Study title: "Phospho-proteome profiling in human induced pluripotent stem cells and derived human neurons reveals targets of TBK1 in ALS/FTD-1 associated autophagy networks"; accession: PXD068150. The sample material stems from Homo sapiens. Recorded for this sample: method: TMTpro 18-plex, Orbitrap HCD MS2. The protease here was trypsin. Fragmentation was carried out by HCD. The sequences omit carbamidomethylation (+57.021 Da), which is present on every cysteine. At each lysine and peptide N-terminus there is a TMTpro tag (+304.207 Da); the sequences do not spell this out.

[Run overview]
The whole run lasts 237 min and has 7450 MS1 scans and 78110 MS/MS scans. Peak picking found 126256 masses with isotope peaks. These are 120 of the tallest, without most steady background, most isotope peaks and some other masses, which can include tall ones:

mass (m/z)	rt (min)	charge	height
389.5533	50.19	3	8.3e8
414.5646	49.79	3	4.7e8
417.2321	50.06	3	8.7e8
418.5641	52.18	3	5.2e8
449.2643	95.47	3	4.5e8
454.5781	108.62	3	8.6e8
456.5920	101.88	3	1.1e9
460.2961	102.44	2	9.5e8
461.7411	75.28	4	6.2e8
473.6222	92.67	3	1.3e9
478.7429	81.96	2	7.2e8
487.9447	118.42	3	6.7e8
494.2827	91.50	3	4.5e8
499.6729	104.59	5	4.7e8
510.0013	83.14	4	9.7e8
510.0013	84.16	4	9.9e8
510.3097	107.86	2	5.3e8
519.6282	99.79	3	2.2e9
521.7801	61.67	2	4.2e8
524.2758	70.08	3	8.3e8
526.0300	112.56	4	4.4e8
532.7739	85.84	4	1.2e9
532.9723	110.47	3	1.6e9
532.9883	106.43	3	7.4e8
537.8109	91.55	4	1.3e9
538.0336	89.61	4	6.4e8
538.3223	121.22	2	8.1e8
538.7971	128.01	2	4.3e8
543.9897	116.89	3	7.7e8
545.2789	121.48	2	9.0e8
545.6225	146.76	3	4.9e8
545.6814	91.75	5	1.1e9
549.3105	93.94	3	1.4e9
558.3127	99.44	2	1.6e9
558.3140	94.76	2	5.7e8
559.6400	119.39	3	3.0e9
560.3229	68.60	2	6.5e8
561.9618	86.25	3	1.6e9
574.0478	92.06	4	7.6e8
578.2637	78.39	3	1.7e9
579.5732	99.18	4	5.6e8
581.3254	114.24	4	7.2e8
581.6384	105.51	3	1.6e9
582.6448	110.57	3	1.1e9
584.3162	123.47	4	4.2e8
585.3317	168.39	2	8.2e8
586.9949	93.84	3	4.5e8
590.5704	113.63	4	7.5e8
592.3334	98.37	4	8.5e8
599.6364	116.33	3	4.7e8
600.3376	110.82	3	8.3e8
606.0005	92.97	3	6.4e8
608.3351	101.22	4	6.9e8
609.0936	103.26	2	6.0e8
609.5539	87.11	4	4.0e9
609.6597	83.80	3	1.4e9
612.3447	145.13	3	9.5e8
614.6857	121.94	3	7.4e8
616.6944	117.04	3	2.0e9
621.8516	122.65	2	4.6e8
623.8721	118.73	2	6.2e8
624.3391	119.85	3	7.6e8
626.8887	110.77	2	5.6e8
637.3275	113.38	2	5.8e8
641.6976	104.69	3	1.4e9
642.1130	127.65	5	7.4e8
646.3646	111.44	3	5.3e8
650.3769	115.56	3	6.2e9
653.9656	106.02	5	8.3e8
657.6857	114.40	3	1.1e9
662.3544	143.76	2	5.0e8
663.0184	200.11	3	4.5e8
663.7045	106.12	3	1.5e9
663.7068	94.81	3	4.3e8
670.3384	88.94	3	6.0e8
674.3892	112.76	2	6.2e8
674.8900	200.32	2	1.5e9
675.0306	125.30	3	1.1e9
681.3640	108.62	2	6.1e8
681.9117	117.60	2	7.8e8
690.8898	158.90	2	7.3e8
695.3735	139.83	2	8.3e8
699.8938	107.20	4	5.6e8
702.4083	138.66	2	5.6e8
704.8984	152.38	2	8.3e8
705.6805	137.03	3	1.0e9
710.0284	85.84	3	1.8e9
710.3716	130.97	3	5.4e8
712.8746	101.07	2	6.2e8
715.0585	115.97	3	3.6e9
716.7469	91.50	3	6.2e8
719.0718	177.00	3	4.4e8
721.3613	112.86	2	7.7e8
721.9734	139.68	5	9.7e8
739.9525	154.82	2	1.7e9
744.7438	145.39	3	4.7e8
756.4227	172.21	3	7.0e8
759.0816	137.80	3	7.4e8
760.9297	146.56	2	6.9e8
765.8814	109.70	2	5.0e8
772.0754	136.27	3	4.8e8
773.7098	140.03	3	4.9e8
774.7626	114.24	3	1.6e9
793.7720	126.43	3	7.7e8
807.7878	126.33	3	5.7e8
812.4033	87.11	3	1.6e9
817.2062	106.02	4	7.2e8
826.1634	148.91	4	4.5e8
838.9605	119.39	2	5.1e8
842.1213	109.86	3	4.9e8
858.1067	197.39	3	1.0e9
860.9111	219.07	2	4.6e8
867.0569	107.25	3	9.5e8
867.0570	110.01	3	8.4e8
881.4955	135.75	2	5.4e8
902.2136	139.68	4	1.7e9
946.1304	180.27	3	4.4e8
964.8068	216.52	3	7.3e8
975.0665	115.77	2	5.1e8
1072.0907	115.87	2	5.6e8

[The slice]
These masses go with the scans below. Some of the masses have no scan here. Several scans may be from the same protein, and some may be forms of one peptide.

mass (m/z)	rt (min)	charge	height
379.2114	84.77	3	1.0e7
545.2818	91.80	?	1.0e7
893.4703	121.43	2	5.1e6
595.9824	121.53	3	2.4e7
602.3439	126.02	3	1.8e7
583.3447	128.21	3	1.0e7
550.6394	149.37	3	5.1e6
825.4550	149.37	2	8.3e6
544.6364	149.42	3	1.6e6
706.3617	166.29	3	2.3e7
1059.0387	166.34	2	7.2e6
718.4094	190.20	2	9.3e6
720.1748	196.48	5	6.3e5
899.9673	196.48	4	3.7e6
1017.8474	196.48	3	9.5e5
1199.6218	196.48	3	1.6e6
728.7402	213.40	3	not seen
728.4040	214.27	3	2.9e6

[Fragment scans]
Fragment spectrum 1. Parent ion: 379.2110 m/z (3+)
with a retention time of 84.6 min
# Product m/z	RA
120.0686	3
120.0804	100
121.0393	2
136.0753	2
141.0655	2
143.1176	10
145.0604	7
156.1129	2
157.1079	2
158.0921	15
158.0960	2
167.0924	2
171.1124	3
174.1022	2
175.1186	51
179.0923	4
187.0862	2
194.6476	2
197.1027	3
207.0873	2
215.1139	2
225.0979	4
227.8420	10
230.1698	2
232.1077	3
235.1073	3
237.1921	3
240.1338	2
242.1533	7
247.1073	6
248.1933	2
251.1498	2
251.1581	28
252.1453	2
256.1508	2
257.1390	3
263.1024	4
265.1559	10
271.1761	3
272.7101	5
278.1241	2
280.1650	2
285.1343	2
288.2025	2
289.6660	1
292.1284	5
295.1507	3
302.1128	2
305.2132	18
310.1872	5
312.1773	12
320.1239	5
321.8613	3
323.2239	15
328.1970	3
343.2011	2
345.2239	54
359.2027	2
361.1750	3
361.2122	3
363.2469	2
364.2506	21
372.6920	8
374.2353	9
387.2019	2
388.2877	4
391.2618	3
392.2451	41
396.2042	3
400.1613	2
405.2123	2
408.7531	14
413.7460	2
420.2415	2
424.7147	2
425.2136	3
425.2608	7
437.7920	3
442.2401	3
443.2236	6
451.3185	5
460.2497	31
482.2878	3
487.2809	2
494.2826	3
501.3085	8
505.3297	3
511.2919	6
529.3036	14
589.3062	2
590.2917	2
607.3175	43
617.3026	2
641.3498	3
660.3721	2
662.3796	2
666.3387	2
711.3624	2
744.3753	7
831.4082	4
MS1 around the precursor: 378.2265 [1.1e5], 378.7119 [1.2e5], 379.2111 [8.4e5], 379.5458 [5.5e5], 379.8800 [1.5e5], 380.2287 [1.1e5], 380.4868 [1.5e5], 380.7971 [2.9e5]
Possible peptides: {"SHFDGIR": "almost certain"}
Labelled peaks: imm. F = 120.0804, internal GI-CO = 143.1176, y1-H2O = 157.1079, y1-NH3 = 158.0921, internal GI = 171.1124, y1 = 175.1186, internal FD-CO = 235.1073, b2-H2O 2+ = 256.1508, internal HF-CO = 257.1390, internal FD = 263.1024, b2 2+ = 265.1559, y2-NH3 = 271.1761, internal HF = 285.1343, y2 = 288.2025, cleaved tag = 305.2132, internal FDG = 320.1239, y3-NH3 = 328.1970, y3 = 345.2239, a1 = 364.2506, y6 2+ = 372.6920, b4-H2O 2+ = 387.2019, b1 = 392.2451, b4 2+ = 396.2042, internal HFD = 400.1613, b5 2+ = 424.7147, y4-H2O = 442.2401, y4-NH3 = 443.2236, y4 = 460.2497, a2 = 501.3085, b2-H2O = 511.2919, b2 = 529.3036, y5-H2O = 589.3062, y5-NH3 = 590.2917, y5 = 607.3175, y6 = 744.3753

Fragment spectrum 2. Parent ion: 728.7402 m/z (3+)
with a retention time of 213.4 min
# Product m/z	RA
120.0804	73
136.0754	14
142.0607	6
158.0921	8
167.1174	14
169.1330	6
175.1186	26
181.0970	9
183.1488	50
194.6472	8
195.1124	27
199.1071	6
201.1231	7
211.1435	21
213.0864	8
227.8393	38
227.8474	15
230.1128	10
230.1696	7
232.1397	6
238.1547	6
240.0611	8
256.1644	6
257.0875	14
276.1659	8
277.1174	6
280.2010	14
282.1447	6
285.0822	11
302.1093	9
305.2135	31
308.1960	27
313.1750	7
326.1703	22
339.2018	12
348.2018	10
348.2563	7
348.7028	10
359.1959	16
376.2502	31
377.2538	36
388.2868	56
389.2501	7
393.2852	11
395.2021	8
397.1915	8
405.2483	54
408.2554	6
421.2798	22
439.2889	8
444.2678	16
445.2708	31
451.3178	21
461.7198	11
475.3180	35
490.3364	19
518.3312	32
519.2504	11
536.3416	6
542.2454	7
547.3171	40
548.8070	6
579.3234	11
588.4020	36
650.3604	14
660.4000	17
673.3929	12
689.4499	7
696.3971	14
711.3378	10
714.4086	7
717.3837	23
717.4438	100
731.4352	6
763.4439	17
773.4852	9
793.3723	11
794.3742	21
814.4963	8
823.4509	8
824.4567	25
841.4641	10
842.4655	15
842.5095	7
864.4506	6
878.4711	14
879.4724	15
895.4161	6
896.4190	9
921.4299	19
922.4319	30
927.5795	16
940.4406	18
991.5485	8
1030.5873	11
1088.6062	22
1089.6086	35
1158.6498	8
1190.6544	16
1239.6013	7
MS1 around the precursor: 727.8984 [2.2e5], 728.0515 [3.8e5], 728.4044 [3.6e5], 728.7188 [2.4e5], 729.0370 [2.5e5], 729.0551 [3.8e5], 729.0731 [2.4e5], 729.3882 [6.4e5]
Possible peptides: {"AVLEPIQSTS(+79.97)LIGTLTR isolated at M+1": "more likely than not", "AVLEPIQS(+79.97)TSLIGTLTR isolated at M+1": "less likely", "AVLEPIQST(+79.97)SLIGTLTR isolated at M+1": "less likely"}
Localization is not certain.
Labelled peaks, assuming the first: y1-NH3 = 158.0921, y1 = 175.1186, y2 = 276.1659, cleaved tag = 305.2135, internal PIQ = 339.2018, a1 = 348.2563, b1 = 376.2502, y3 = 389.2501, b2 = 475.3180, y5 = 547.3171, b3 = 588.4020, y6 = 660.4000, a4 = 689.4499, b4 = 717.4438, y7 = 773.4852, b5 = 814.4963, y8-H3PO4 = 842.5095, b6 = 927.5795, y10-H3PO4 = 1030.5873, y11-H3PO4 = 1158.6498, y11-NH3 = 1239.6013

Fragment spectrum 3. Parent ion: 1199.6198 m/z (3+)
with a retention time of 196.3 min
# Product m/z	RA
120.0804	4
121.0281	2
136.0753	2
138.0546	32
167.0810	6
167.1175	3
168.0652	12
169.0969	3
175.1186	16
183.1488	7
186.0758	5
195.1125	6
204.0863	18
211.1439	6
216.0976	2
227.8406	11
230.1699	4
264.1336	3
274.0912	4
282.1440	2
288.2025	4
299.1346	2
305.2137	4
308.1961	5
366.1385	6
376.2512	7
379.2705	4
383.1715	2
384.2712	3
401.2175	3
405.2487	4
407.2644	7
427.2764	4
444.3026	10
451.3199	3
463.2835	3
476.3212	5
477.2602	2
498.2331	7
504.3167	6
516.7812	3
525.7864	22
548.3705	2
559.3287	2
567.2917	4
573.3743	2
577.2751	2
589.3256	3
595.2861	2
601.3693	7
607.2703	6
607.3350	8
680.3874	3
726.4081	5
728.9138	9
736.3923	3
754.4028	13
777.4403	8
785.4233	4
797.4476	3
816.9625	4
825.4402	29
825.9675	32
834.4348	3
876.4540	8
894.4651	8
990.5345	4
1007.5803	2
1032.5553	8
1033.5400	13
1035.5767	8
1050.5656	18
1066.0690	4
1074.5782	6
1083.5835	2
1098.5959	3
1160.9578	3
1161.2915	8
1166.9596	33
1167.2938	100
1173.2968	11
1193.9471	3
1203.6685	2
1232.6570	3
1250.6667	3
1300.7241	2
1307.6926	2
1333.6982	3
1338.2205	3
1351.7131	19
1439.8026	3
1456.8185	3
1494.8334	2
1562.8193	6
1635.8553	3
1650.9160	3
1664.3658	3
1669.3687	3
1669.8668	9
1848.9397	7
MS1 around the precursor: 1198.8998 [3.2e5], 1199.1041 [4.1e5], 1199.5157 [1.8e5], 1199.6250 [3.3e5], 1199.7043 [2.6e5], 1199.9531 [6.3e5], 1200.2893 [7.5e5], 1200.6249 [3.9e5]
Possible peptides: {"ASGSFAPISQTPPSFS(+79.97)PPPPLVPPAPEDLRR": "highly likely", "ASGSFAPISQTPPS(+79.97)FSPPPPLVPPAPEDLRR": "less likely"}
Localization is not certain.
Labelled peaks, assuming the first: imm. F = 120.0804, internal PP-CO = 167.1175, internal AP = 169.0969, y1 = 175.1186, internal PI-CO = 183.1488, internal PP = 195.1125, internal PI = 211.1439, internal SQ = 216.0976, internal PPS-H2O = 264.1336, internal PPS = 282.1440, cleaved tag = 305.2137, internal PPL = 308.1961, b1 = 376.2512, internal PPPL = 405.2487, internal PPLV = 407.2644, y3-NH3 = 427.2764, y3 = 444.3026, b2 = 463.2835, y8 2+ = 477.2602, internal PPPLV = 504.3167, y9-H2O 2+ = 516.7812, y9 2+ = 525.7864, y4 = 559.3287, b4-H2O = 589.3256, internal PPPPLV = 601.3693, internal PPAPED = 607.2703, b4 = 607.3350, y12 2+ = 680.3874, a5 = 726.4081, y13 2+ = 728.9138, b5-H2O = 736.3923, b5 = 754.4028, y14 2+ = 777.4403, y6 = 785.4233, a6 = 797.4476, y15-H2O 2+ = 816.9625, b6 = 825.4402, y15 2+ = 825.9675, a8 = 1007.5803, y9-H2O = 1032.5553, y9-NH3 = 1033.5400, b8 = 1035.5767, y9 = 1050.5656, y20-H3PO4 2+ = 1074.5782, p-H3PO4 3+ = 1166.9596, p-H3PO4 3+ 13C = 1167.2938, p-NH3 3+ = 1193.9471, b10-H2O = 1232.6570, b10 = 1250.6667, b11-H2O = 1333.6982, b11 = 1351.7131, y13-NH3 = 1439.8026, y13 = 1456.8185, y15 = 1650.9160, b16-H3PO4 = 1848.9397

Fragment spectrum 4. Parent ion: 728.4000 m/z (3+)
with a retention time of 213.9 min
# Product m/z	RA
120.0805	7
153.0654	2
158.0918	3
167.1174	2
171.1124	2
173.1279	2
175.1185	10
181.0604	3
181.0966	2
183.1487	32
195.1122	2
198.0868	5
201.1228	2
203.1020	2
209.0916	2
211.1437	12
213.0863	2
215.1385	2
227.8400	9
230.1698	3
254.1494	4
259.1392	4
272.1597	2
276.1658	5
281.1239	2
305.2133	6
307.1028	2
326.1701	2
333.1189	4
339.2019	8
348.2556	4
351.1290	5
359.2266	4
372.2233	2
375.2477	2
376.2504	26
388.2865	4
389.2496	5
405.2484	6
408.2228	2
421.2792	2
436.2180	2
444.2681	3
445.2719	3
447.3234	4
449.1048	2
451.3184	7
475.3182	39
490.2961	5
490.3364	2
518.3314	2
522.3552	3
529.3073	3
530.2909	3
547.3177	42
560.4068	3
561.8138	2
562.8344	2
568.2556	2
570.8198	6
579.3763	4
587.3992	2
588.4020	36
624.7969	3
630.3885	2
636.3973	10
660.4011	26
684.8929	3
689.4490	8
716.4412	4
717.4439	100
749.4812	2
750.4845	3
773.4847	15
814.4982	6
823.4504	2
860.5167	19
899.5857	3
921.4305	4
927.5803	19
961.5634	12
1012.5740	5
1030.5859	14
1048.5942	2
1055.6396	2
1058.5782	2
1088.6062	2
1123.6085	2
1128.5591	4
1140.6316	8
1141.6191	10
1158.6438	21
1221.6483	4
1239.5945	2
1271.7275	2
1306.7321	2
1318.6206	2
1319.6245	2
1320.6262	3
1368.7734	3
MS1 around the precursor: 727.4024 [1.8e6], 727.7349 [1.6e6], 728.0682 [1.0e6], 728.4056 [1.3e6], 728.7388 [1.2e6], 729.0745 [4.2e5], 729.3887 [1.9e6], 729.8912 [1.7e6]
Possible peptides: {"AVLEPIQS(+79.97)TSLIGTLTR": "highly likely"}
Labelled peaks: y1-NH3 = 158.0918, internal IG = 171.1124, internal SL-CO = 173.1279, y1 = 175.1185, internal PI-CO = 183.1487, internal SL = 201.1228, internal PI = 211.1437, internal TL = 215.1385, internal IGT-H2O = 254.1494, y2-NH3 = 259.1392, internal IGT = 272.1597, y2 = 276.1658, cleaved tag = 305.2133, internal PIQ = 339.2019, a1 = 348.2556, y3-NH3 = 372.2233, b1 = 376.2504, y3 = 389.2496, a2 = 447.3234, b2 = 475.3182, y4 = 490.2961, y5-H2O = 529.3073, y5-NH3 = 530.2909, y5 = 547.3177, a3 = 560.4068, b3 = 588.4020, y6 = 660.4011, y13-H3PO4 2+ = 684.8929, a4 = 689.4490, b4 = 717.4439, y7 = 773.4847, b5 = 814.4982, y8 = 860.5167, a6 = 899.5857, b6 = 927.5803, y9 = 961.5634, y10-H3PO4 = 1030.5859, b7 = 1055.6396, y10 = 1128.5591, y11-H3PO4 = 1158.6438, y11-NH3 = 1239.5945, y12-H3PO4 = 1271.7275, y13-H3PO4 = 1368.7734

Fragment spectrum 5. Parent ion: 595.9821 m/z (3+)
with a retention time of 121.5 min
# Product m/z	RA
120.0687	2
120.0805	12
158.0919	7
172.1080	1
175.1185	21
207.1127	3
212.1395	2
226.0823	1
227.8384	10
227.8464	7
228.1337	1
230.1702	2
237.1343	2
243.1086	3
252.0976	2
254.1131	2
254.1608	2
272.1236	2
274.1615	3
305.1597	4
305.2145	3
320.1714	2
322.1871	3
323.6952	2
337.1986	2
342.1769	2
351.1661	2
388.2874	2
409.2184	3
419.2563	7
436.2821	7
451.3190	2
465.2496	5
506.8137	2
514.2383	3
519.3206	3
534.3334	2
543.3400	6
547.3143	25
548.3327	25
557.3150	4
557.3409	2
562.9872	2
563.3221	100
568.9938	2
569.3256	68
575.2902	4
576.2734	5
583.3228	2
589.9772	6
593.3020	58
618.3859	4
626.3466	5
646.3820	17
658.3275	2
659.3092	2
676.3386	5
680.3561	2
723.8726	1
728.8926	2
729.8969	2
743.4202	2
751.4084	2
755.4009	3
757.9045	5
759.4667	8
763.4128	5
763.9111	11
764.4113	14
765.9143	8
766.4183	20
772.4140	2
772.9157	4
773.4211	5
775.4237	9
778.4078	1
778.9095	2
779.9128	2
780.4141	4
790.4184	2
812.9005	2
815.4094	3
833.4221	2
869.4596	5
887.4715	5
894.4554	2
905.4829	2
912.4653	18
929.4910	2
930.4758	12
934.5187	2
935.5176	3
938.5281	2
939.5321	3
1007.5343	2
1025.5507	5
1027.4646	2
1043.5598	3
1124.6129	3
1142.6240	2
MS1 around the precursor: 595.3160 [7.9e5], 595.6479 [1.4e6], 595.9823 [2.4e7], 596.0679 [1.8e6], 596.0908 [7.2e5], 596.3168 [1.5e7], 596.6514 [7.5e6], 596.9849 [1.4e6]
Possible peptides: {"NQVIPRT(+79.97)PSSFR": "almost certain"}
Labelled peaks: imm. F = 120.0805, y1-NH3 = 158.0919, y1 = 175.1185, internal QV = 228.1337, internal PSS-H2O = 254.1131, internal PR = 254.1608, internal PSS = 272.1236, y2-NH3 = 305.1597, cleaved tag = 305.2145, y2 = 322.1871, y3 = 409.2184, b1 = 419.2563, y8-H3PO4 2+ = 465.2496, b6 2+ = 506.8137, y8 2+ = 514.2383, a2 = 519.3206, b2 = 547.3143, b7-H3PO4 2+ = 548.3327, p-H3PO4 3+ = 563.3221, y5-H2O = 575.2902, y5-NH3 = 576.2734, p-H2O 3+ = 589.9772, y5 = 593.3020, a3 = 618.3859, b3 = 646.3820, y6-H3PO4 = 676.3386, b9-H2O 2+ = 680.3561, b10-H2O 2+ = 723.8726, b4 = 759.4667, y8-H3PO4 = 929.4910, y8 = 1027.4646

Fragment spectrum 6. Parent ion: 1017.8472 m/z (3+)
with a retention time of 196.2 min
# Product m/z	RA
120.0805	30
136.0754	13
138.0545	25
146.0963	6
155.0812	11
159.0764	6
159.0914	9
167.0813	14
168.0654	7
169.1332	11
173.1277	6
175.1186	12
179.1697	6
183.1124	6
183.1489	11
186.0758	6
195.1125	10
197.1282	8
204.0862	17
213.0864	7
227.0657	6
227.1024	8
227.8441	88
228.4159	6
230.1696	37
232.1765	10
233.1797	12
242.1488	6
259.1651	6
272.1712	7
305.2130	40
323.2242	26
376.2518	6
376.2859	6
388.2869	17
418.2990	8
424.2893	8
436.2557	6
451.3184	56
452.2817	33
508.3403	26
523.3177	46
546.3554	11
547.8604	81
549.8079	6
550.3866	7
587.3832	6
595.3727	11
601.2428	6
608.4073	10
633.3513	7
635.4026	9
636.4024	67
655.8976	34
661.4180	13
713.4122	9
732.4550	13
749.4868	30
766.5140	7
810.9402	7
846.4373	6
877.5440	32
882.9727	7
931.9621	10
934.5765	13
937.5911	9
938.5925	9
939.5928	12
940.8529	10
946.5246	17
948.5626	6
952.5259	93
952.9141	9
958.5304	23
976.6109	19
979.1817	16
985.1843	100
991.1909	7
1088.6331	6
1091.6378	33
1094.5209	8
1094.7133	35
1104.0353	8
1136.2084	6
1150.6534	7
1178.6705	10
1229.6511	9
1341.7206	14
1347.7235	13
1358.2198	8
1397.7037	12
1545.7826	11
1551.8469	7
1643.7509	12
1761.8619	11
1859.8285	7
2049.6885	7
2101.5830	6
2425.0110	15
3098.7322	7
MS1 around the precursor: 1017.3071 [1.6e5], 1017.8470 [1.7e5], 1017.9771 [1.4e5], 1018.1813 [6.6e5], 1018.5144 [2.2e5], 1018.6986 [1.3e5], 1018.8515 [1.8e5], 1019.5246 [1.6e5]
Possible peptides: {"FALLQVDSGS(+79.97)GS(+79.97)DSEPGKGK": "highly likely", "FALLQVDS(+79.97)GSGS(+79.97)DSEPGKGK": "less likely"}
Localization is not certain.
Labelled peaks, assuming the first: imm. F = 120.0805, internal PG = 155.0812, internal EP = 227.1024, internal LQ = 242.1488, cleaved tag = 305.2130, a1 = 424.2893, y1 = 451.3184, b1 = 452.2817, y2 = 508.3403, b2 = 523.3177, y5 2+ = 547.8604, internal PGK = 587.3832, a3 = 608.4073, b3 = 636.4024, y7 2+ = 655.8976, y8 2+ = 713.4122, b4 = 749.4868, b5 = 877.5440, y13-H3PO4 2+ = 931.9621, b6 = 976.6109, p-H3PO4 3+ = 985.1843, b7 = 1091.6378, y5 = 1094.7133, b8 = 1178.6705, y10-H3PO4 = 1551.8469, b13-H3PO4 = 1643.7509, b15-H3PO4 = 1859.8285

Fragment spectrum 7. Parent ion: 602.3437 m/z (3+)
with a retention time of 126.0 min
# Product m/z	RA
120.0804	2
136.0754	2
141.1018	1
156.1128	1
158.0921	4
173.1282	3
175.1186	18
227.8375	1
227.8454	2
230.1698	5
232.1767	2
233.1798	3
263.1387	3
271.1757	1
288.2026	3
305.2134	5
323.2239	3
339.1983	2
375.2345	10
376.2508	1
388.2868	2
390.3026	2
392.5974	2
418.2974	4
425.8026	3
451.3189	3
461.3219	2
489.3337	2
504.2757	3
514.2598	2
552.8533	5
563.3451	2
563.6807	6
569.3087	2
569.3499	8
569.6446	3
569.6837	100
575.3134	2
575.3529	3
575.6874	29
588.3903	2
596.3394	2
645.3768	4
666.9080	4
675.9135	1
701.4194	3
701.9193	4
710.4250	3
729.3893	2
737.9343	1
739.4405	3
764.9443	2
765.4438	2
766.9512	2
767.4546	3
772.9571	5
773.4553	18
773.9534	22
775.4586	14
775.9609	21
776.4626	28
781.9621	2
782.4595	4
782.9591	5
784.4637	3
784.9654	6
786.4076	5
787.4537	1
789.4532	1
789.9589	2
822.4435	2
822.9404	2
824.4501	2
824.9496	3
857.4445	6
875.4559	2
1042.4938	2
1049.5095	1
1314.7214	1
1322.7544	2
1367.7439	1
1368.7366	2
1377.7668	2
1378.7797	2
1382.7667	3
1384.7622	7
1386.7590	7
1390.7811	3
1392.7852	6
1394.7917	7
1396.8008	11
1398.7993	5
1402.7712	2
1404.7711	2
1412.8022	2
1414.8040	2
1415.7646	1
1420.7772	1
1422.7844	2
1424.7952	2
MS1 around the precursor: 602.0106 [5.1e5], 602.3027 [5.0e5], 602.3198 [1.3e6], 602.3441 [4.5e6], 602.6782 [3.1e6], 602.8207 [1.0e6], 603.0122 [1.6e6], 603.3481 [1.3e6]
Possible peptides: {"LKAGGS(+79.97)VESLR": "almost certain"}
Labelled peaks: y1-NH3 = 158.0921, y1 = 175.1186, y2-NH3 = 271.1757, y2 = 288.2026, cleaved tag = 305.2134, y3 = 375.2345, a1 = 390.3026, b1 = 418.2974, b2 2+ = 425.8026, b3 2+ = 461.3219, y4 = 504.2757, b6-H3PO4 2+ = 552.8533, p-H3PO4 3+ = 569.6837, p-H2O 3+ = 596.3394, y10-H3PO4 2+ = 645.3768, b8-H3PO4 2+ = 666.9080, b9-H3PO4 2+ = 710.4250, y7-H3PO4 = 729.3893, y8-H3PO4 = 786.4076, y9-H3PO4 = 857.4445

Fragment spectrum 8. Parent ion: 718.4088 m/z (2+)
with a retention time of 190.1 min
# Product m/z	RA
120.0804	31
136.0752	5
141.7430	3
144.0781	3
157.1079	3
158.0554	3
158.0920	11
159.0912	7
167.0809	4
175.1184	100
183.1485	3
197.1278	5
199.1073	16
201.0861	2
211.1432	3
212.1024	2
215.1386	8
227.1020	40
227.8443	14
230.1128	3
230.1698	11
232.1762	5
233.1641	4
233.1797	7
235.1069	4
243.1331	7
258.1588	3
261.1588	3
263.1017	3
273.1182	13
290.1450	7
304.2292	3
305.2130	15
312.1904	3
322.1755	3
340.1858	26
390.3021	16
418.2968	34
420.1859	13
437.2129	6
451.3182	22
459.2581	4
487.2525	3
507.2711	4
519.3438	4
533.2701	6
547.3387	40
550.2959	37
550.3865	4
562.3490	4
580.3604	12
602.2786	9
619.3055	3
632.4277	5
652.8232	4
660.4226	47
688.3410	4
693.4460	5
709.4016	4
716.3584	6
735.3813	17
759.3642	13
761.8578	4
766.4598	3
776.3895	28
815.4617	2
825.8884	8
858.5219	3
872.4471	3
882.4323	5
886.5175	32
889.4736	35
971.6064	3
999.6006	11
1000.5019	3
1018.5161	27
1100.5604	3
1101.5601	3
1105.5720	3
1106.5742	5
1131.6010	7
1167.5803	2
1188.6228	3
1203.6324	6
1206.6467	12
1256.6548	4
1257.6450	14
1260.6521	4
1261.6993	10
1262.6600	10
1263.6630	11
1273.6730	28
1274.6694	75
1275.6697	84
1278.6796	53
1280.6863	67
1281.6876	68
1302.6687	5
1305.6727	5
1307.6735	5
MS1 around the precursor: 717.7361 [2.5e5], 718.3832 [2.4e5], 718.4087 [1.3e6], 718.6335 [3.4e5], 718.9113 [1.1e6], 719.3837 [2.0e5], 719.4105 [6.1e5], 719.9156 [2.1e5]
Possible peptides: {"IELPELFDR": "almost certain"}
Labelled peaks: imm. F = 120.0804, y1-H2O = 157.1079, y1-NH3 = 158.0920, y1 = 175.1184, y2-NH3 = 273.1182, y2 = 290.1450, cleaved tag = 305.2130, internal ELP-H2O = 322.1755, internal ELP = 340.1858, a1 = 390.3021, b1 = 418.2968, y3-NH3 = 420.1859, y3 = 437.2129, internal PELF = 487.2525, a2 = 519.3438, y4-NH3 = 533.2701, b2 = 547.3387, y4 = 550.2959, internal PELFD = 602.2786, a3 = 632.4277, b3 = 660.4226, p-H2O 2+ = 709.4016, y6-NH3 = 759.3642, y6 = 776.3895, a5 = 858.5219, y7-NH3 = 872.4471, b5 = 886.5175, y7 = 889.4736, a6 = 971.6064, b6 = 999.6006, y8-H2O = 1000.5019, y8 = 1018.5161, b8 = 1261.6993

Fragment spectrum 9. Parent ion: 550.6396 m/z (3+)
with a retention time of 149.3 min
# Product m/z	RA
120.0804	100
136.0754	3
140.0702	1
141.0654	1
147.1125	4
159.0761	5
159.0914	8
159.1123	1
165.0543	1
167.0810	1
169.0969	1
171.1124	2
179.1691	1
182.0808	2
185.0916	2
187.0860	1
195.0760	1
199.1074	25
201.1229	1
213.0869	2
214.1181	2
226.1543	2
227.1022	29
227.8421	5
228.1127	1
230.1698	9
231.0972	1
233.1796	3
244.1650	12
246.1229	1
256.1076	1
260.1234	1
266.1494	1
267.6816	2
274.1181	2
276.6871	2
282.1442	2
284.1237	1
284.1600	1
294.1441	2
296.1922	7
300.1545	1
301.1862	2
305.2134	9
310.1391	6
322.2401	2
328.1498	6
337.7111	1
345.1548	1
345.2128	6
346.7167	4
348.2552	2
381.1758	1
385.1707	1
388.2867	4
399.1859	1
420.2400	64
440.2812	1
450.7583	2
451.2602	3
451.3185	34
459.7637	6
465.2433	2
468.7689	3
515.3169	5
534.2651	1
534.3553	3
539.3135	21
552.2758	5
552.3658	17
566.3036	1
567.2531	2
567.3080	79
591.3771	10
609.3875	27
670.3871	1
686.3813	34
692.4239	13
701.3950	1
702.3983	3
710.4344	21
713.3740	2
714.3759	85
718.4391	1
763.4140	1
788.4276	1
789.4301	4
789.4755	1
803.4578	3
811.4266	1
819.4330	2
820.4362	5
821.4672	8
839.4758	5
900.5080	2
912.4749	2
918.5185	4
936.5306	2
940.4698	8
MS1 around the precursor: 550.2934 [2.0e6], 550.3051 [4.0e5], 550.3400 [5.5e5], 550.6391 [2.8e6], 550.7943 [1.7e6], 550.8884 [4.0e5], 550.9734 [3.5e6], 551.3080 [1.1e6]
Possible peptides: {"DFFPETGTK": "almost certain"}
Labelled peaks: imm. F = 120.0804, internal TG-H2O = 141.0654, internal TG = 159.0761, internal PE-CO = 199.1074, internal ET-H2O = 213.0869, internal PE = 227.1022, internal ET = 231.0972, internal TGT = 260.1234, y2-H2O 2+ = 267.6816, y2 2+ = 276.6871, y3-H2O 2+ = 296.1922, cleaved tag = 305.2134, internal PET-H2O = 310.1391, internal PET = 328.1498, y4-H2O 2+ = 346.7167, internal PETG = 385.1707, b1 = 420.2400, y1 = 451.3185, y6-H2O 2+ = 459.7637, y6 2+ = 468.7689, y2-H2O = 534.3553, a2 = 539.3135, y2 = 552.3658, b2 = 567.3080, y3-H2O = 591.3771, y3 = 609.3875, a3 = 686.3813, y4-H2O = 692.4239, y4 = 710.4344, b3 = 714.3759, b4 = 811.4266, y5-H2O = 821.4672, y5 = 839.4758, a5 = 912.4749, y6-H2O = 918.5185, y6 = 936.5306, b5 = 940.4698

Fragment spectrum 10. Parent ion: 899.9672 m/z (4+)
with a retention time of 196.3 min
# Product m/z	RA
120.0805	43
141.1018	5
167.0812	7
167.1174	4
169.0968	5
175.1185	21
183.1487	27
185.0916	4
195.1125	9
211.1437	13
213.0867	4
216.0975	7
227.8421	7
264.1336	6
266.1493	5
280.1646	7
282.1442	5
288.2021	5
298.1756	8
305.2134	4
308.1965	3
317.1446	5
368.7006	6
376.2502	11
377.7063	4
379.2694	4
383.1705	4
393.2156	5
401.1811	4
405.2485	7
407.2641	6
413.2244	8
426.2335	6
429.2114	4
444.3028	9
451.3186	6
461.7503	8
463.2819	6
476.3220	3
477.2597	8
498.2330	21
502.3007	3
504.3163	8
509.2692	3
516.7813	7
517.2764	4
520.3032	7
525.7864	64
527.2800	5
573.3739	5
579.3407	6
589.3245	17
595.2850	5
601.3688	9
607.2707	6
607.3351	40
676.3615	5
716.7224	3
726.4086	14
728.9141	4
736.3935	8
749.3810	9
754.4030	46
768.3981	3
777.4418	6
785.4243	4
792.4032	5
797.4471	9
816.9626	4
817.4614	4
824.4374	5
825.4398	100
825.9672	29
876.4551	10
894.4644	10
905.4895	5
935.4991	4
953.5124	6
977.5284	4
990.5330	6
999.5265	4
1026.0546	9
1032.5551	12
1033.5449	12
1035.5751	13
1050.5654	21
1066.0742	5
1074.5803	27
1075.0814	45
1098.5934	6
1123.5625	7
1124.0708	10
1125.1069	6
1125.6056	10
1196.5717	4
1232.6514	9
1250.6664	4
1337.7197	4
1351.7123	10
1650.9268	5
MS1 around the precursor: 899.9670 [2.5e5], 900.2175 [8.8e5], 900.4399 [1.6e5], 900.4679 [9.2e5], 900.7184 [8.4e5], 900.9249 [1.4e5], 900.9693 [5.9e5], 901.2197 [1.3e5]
Same neutral mass as scan 3, in a different charge state and at about the same time. Recurring here: scan 3's y6, y8 2+, y9, y9 2+, y13 2+, y14 2+, y15 and y15 2+.
Possible peptides: {"ASGSFAPISQTPPSFS(+79.97)PPPPLVPPAPEDLRR": "more likely than not", "ASGSFAPISQTPPS(+79.97)FSPPPPLVPPAPEDLRR": "less likely"}
Localization is not certain.
Labelled peaks, assuming the first: imm. F = 120.0805, internal AP-CO = 141.1018, internal PS-H2O = 167.0812, internal PP-CO = 167.1174, internal AP = 169.0968, y1 = 175.1185, internal PI-CO = 183.1487, internal PS = 185.0916, internal PP = 195.1125, internal PI = 211.1437, internal SQ = 216.0975, internal PPS-H2O = 264.1336, internal PPA = 266.1493, y4 2+ = 280.1646, internal PPS = 282.1442, internal PIS = 298.1756, cleaved tag = 305.2134, internal PPL = 308.1965, internal SQT = 317.1446, b1 = 376.2502, y6 2+ = 393.2156, internal PPPL = 405.2485, internal PPLV = 407.2641, internal PISQ = 426.2335, internal PPSF = 429.2114, y3 = 444.3028, b2 = 463.2819, y8 2+ = 477.2597, internal PPPPL = 502.3007, internal PPPLV = 504.3163, y9-H2O 2+ = 516.7813, y9-NH3 2+ = 517.2764, b3 = 520.3032, y9 2+ = 525.7864, internal PISQT = 527.2800, a4 = 579.3407, b4-H2O = 589.3245, internal PPPPLV = 601.3688, internal PPAPED = 607.2707, b4 = 607.3351, a5 = 726.4086, y13 2+ = 728.9141, b5-H2O = 736.3935, y20 3+ = 749.3810, b5 = 754.4030, y6-NH3 = 768.3981, y14 2+ = 777.4418, y6 = 785.4243, a6 = 797.4471, y15-H2O 2+ = 816.9626, y15-NH3 2+ = 817.4614, b6 = 825.4398, y15 2+ = 825.9672, y8-H2O = 935.4991, y8 = 953.5124, y18-H3PO4 2+ = 977.5284, y19-H3PO4 2+ = 1026.0546, y9-H2O = 1032.5551, y9-NH3 = 1033.5449, b8 = 1035.5751, y9 = 1050.5654, y20-H3PO4 2+ = 1074.5803, y20-H3PO4 2+ 13C = 1075.0814, y20 2+ = 1123.5625, y20 2+ 13C = 1124.0708, y21-H3PO4 2+ = 1125.1069, y21-H3PO4 2+ 13C = 1125.6056, b10-H2O = 1232.6514, b10 = 1250.6664, y25-H3PO4 2+ = 1337.7197, b11 = 1351.7123, y15 = 1650.9268

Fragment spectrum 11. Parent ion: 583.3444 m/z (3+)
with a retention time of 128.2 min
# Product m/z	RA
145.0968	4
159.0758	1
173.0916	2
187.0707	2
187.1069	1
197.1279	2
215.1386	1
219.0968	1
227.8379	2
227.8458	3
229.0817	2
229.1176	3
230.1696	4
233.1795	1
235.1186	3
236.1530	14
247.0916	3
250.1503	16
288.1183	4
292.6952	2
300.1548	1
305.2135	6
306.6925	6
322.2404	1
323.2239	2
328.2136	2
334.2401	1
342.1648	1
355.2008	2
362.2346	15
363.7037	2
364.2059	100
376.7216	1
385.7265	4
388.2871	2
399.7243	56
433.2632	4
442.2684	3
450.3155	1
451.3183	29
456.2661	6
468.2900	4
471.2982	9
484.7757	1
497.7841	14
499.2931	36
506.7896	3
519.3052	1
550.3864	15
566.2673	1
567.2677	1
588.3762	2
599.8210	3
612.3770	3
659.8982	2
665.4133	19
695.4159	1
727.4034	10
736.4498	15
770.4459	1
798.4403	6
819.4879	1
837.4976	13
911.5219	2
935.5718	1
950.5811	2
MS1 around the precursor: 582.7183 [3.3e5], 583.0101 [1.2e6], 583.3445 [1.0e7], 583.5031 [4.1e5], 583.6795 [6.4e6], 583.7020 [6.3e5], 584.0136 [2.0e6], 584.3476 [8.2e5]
Possible peptides: {"GHLDALTADVK": "almost certain"}
Labelled peaks: internal TA-CO = 145.0968, internal DA-CO = 159.0758, internal TA = 173.0916, internal DA = 187.0707, internal LT-H2O = 197.1279, internal LT = 215.1386, internal LD = 229.1176, b2 2+ = 250.1503, internal TAD = 288.1183, internal LDA = 300.1548, cleaved tag = 305.2135, b3 2+ = 306.6925, a1 = 334.2401, b4-H2O 2+ = 355.2008, b1 = 362.2346, b4 2+ = 364.2059, b5 2+ = 399.7243, y1 = 451.3183, b6 2+ = 456.2661, a2 = 471.2982, b7-H2O 2+ = 497.7841, b2 = 499.2931, b7 2+ = 506.7896, y2 = 550.3864, b9 2+ = 599.8210, b3 = 612.3770, y3 = 665.4133, b4 = 727.4034, y4 = 736.4498, a5 = 770.4459, b5 = 798.4403, y5-H2O = 819.4879, y5 = 837.4976, b6 = 911.5219, y6 = 950.5811

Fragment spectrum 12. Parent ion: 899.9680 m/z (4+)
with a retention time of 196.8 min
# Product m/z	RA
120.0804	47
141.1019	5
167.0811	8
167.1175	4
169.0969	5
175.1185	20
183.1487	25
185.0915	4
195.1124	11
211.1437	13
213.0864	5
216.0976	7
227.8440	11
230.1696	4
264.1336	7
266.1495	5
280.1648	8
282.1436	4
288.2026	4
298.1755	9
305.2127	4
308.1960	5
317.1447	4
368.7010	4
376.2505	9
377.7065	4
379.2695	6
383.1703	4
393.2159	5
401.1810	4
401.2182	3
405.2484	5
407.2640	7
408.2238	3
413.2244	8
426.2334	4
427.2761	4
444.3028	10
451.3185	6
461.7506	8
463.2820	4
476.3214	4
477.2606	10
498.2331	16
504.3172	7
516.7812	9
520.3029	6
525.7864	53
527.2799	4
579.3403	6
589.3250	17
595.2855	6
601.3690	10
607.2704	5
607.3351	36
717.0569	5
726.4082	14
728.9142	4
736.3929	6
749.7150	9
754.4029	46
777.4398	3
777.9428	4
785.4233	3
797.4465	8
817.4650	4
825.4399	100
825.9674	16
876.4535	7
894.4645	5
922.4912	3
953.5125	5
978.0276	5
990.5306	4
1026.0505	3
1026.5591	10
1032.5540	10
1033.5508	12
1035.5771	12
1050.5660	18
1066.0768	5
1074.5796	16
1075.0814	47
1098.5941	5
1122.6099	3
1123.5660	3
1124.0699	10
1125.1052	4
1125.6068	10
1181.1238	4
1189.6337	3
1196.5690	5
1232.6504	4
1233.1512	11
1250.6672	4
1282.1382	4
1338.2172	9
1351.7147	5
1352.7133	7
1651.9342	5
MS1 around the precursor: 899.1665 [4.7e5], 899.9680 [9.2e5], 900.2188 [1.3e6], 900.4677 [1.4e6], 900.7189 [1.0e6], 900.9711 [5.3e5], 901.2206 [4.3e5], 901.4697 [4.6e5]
The same neutral mass as scan 3, in a different charge state and at about the same time. The peaks in common include that scan's y3, y6, y8 2+, y9, y9 2+, y13 2+, y14 2+ and y15 2+.
Possible peptides: {"ASGSFAPISQTPPSFS(+79.97)PPPPLVPPAPEDLRR": "more likely than not", "ASGSFAPISQTPPS(+79.97)FSPPPPLVPPAPEDLRR": "less likely"}
Localization is not certain.
Labelled peaks, assuming the first: imm. F = 120.0804, internal AP-CO = 141.1019, internal PS-H2O = 167.0811, internal PP-CO = 167.1175, internal AP = 169.0969, y1 = 175.1185, internal PI-CO = 183.1487, internal PS = 185.0915, internal PP = 195.1124, internal PI = 211.1437, internal SQ = 216.0976, internal PPS-H2O = 264.1336, internal PPA = 266.1495, y4 2+ = 280.1648, internal PPS = 282.1436, internal PIS = 298.1755, cleaved tag = 305.2127, internal PPL = 308.1960, internal SQT = 317.1447, b1 = 376.2505, y6 2+ = 393.2159, internal PPPL = 405.2484, internal PPLV = 407.2640, internal PISQ = 426.2334, y3-NH3 = 427.2761, y3 = 444.3028, b2 = 463.2820, y8 2+ = 477.2606, internal PPPLV = 504.3172, y9-H2O 2+ = 516.7812, b3 = 520.3029, y9 2+ = 525.7864, internal PISQT = 527.2799, a4 = 579.3403, b4-H2O = 589.3250, internal PPPPLV = 601.3690, internal PPAPED = 607.2704, b4 = 607.3351, a5 = 726.4082, y13 2+ = 728.9142, b5-H2O = 736.3929, b5 = 754.4029, y14 2+ = 777.4398, y14 2+ 13C = 777.9428, y6 = 785.4233, a6 = 797.4465, b6 = 825.4399, y15 2+ = 825.9674, b7 = 922.4912, y8 = 953.5125, y19-H3PO4 2+ = 1026.0505, y9-H2O = 1032.5540, y9-H2O 13C = 1033.5508, b8 = 1035.5771, y9 = 1050.5660, y20-H3PO4 2+ = 1074.5796, b9 = 1122.6099, y20 2+ = 1123.5660, y21-H3PO4 2+ = 1125.1052, y21-H3PO4 2+ 13C = 1125.6068, b10-H2O = 1232.6504, b10 = 1250.6672, b11 = 1351.7147, b11 13C = 1352.7133

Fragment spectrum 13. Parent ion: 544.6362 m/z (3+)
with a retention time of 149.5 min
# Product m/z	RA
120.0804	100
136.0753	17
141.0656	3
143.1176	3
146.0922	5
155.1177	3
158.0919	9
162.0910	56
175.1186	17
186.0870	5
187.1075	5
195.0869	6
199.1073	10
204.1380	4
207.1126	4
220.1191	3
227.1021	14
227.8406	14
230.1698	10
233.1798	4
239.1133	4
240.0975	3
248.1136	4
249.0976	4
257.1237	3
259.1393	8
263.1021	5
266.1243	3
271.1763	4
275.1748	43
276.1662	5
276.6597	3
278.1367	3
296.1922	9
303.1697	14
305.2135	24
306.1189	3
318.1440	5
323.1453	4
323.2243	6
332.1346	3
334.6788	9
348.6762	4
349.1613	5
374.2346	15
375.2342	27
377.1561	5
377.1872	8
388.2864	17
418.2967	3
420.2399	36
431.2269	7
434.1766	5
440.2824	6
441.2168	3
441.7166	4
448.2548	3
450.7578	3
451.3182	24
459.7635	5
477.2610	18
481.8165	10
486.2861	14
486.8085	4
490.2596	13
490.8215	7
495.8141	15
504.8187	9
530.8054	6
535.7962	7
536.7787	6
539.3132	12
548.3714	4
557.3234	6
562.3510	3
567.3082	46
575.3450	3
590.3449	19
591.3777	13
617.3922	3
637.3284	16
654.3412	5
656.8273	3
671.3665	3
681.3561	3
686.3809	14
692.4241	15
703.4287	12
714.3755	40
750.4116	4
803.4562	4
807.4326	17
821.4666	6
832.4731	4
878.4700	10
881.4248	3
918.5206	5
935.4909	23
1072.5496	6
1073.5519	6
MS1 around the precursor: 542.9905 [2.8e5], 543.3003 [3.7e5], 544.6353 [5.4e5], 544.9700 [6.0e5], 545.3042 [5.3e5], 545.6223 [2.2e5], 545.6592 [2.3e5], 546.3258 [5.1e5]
Relative to scan 9, the neutral mass is about 18.01 Da lighter. Shared peaks include that scan's b1, b2, b3 and y1. Moved by the same mass, divided by the ion's charge: scan 9's y3 to 591.3777, y4 to 692.4241, y5 to 821.4666, y6 to 918.5206, y6 2+ to 459.7635.
Possible peptides: {"DFFPETGT(-18.01)K": "highly likely"}
Labelled peaks: imm. F = 120.0804, y3 2+ = 296.1922, cleaved tag = 305.2135, b1 = 420.2399, y6-H2O 2+ = 450.7578, y1 = 451.3182, y6 2+ = 459.7635, a2 = 539.3132, b2 = 567.3082, y3 = 591.3777, a3 = 686.3809, y4 = 692.4241, b3 = 714.3755, y5-H2O = 803.4562, y5 = 821.4666, y6 = 918.5206

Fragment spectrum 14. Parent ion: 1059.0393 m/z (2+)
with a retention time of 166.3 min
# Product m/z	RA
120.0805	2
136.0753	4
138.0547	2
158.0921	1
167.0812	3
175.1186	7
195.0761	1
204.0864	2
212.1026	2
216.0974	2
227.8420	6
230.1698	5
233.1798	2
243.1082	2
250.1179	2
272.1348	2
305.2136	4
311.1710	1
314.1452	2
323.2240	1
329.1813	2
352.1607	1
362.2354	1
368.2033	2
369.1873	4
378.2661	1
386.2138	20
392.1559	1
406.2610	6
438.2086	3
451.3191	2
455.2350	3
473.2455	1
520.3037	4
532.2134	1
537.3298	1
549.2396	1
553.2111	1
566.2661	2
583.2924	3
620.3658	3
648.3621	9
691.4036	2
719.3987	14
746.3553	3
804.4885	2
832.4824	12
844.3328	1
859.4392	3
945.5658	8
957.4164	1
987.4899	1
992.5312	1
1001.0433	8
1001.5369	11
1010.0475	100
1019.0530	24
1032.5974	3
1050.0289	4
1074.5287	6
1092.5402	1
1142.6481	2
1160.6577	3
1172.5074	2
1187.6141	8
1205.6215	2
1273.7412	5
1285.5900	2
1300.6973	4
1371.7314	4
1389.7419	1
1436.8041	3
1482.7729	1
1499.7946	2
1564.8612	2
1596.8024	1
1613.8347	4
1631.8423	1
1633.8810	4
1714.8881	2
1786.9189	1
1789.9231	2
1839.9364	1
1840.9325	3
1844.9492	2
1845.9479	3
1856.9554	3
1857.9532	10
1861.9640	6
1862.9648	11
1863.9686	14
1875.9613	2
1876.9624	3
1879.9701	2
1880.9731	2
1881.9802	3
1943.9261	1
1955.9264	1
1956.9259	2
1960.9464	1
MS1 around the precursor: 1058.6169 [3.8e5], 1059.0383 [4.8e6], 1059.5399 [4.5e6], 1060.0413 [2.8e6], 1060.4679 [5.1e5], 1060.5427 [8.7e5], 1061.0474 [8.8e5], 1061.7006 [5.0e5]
Possible peptides: {"TNQAILSQLYQS(+79.97)PNR": "almost certain"}
Labelled peaks: imm. Y = 136.0753, y1-NH3 = 158.0921, y1 = 175.1186, internal PN = 212.1026, internal SQ = 216.0974, internal NQ = 243.1082, y2-NH3 = 272.1348, cleaved tag = 305.2136, internal LSQ-H2O = 311.1710, internal NQA = 314.1452, internal LSQ = 329.1813, y3-H2O = 368.2033, y3-NH3 = 369.1873, a1 = 378.2661, y3 = 386.2138, b1 = 406.2610, y4-H3PO4 = 455.2350, b2 = 520.3037, y4 = 553.2111, y5-H3PO4 = 583.2924, a3 = 620.3658, b3 = 648.3621, a4 = 691.4036, b4 = 719.3987, y6-H3PO4 = 746.3553, a5 = 804.4885, b5 = 832.4824, y6 = 844.3328, y7-H3PO4 = 859.4392, b6 = 945.5658, y7 = 957.4164, y8-H3PO4 = 987.4899, p-H3PO4 2+ = 1010.0475, b7 = 1032.5974, p-H2O 2+ = 1050.0289, y9-H3PO4 = 1074.5287, b8-H2O = 1142.6481, b8 = 1160.6577, y9 = 1172.5074, y10-H3PO4 = 1187.6141, b9 = 1273.7412, y10 = 1285.5900, y11-H3PO4 = 1300.6973, y12-H3PO4 = 1371.7314, b10 = 1436.8041, y13-H3PO4 = 1499.7946, b11 = 1564.8612, y14-H3PO4 = 1613.8347, b12-H3PO4 = 1633.8810

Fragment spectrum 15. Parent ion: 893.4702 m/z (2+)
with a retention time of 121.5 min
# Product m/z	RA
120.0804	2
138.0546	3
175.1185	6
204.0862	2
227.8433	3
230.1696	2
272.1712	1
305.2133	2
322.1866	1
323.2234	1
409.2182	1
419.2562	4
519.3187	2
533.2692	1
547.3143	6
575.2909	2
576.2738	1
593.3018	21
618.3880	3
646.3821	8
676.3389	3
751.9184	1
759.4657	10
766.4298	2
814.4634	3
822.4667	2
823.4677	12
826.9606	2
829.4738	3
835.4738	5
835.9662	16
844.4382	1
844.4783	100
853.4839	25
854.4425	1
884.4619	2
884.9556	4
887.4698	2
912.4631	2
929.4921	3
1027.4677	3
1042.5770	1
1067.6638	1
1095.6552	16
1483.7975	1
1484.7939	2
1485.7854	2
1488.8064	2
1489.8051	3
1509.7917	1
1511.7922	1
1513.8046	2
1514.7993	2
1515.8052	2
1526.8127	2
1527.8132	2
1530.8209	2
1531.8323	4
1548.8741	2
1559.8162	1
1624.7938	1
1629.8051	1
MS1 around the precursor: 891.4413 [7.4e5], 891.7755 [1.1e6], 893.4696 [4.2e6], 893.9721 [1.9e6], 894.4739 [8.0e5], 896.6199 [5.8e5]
The same neutral mass as scan 5, at another charge and at about the same time. Shared peaks include scan 5's b2, b3, b4, y1, y2, y3, y5 and y8.
Possible peptides: {"NQVIPRT(+79.97)PSSFR": "almost certain"}
Labelled peaks: imm. F = 120.0804, y1 = 175.1185, cleaved tag = 305.2133, y2 = 322.1866, y3 = 409.2182, b1 = 419.2562, a2 = 519.3187, b2 = 547.3143, y5-H2O = 575.2909, y5-NH3 = 576.2738, y5 = 593.3018, a3 = 618.3880, b3 = 646.3821, y6-H3PO4 = 676.3389, b4 = 759.4657, p-H3PO4 2+ = 844.4783, p-H2O 2+ = 884.4619, p-NH3 2+ = 884.9556, y8-H3PO4 = 929.4921, y8 = 1027.4677, y9-H3PO4 = 1042.5770, b7-H3PO4 = 1095.6552

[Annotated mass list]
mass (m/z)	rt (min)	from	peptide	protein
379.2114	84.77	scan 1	SHFDGIR	STRN
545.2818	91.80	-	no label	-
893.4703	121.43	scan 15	NQVIPRT(+79.97)PSSFR	NUP107
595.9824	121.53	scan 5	NQVIPRT(+79.97)PSSFR	NUP107
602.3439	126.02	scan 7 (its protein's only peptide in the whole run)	LKAGGS(+79.97)VESLR	SASH1 (rests on one peptide)
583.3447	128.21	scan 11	GHLDALTADVK	NUP107
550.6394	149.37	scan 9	DFFPETGTK	YARS2
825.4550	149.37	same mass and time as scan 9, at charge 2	DFFPETGTK	YARS2
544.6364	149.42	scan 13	DFFPETGT(-18.01)K	YARS2
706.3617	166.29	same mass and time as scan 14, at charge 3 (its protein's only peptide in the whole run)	TNQAILSQLYQS(+79.97)PNR	ELAVL2 (rests on one peptide)
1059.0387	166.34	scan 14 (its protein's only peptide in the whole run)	TNQAILSQLYQS(+79.97)PNR	ELAVL2 (rests on one peptide)
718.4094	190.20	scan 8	IELPELFDR	YARS2
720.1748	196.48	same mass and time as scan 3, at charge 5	ASGSFAPISQTPPSFS(+79.97)PPPPLVPPAPEDLRR (site uncertain)	SORBS1 (or a close relative)
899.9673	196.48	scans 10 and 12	ASGSFAPISQTPPSFS(+79.97)PPPPLVPPAPEDLRR (site uncertain)	SORBS1 (or a close relative)
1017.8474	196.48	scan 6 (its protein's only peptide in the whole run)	FALLQVDSGS(+79.97)GS(+79.97)DSEPGKGK (site uncertain)	GKAP1 (rests on one peptide)
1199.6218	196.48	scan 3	ASGSFAPISQTPPSFS(+79.97)PPPPLVPPAPEDLRR (site uncertain)	SORBS1 (or a close relative)
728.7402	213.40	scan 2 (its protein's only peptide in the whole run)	AVLEPIQSTS(+79.97)LIGTLTR isolated at M+1 (site uncertain)	PPP1R21 (rests on one peptide)
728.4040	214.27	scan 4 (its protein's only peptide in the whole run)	AVLEPIQS(+79.97)TSLIGTLTR	PPP1R21 (rests on one peptide)

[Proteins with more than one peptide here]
- Scans 5, 11 and 15: 2 peptides of Nuclear pore complex protein Nup107 (NUP107, P57740). These scans cover residues 49-60 and 804-814 of its 925 residues.
- Scans 8, 9 and 13: 2 peptides of Tyrosine--tRNA ligase, mitochondrial (YARS2, Q9Y2Z4). These scans cover residues 50-67 of its 477 residues.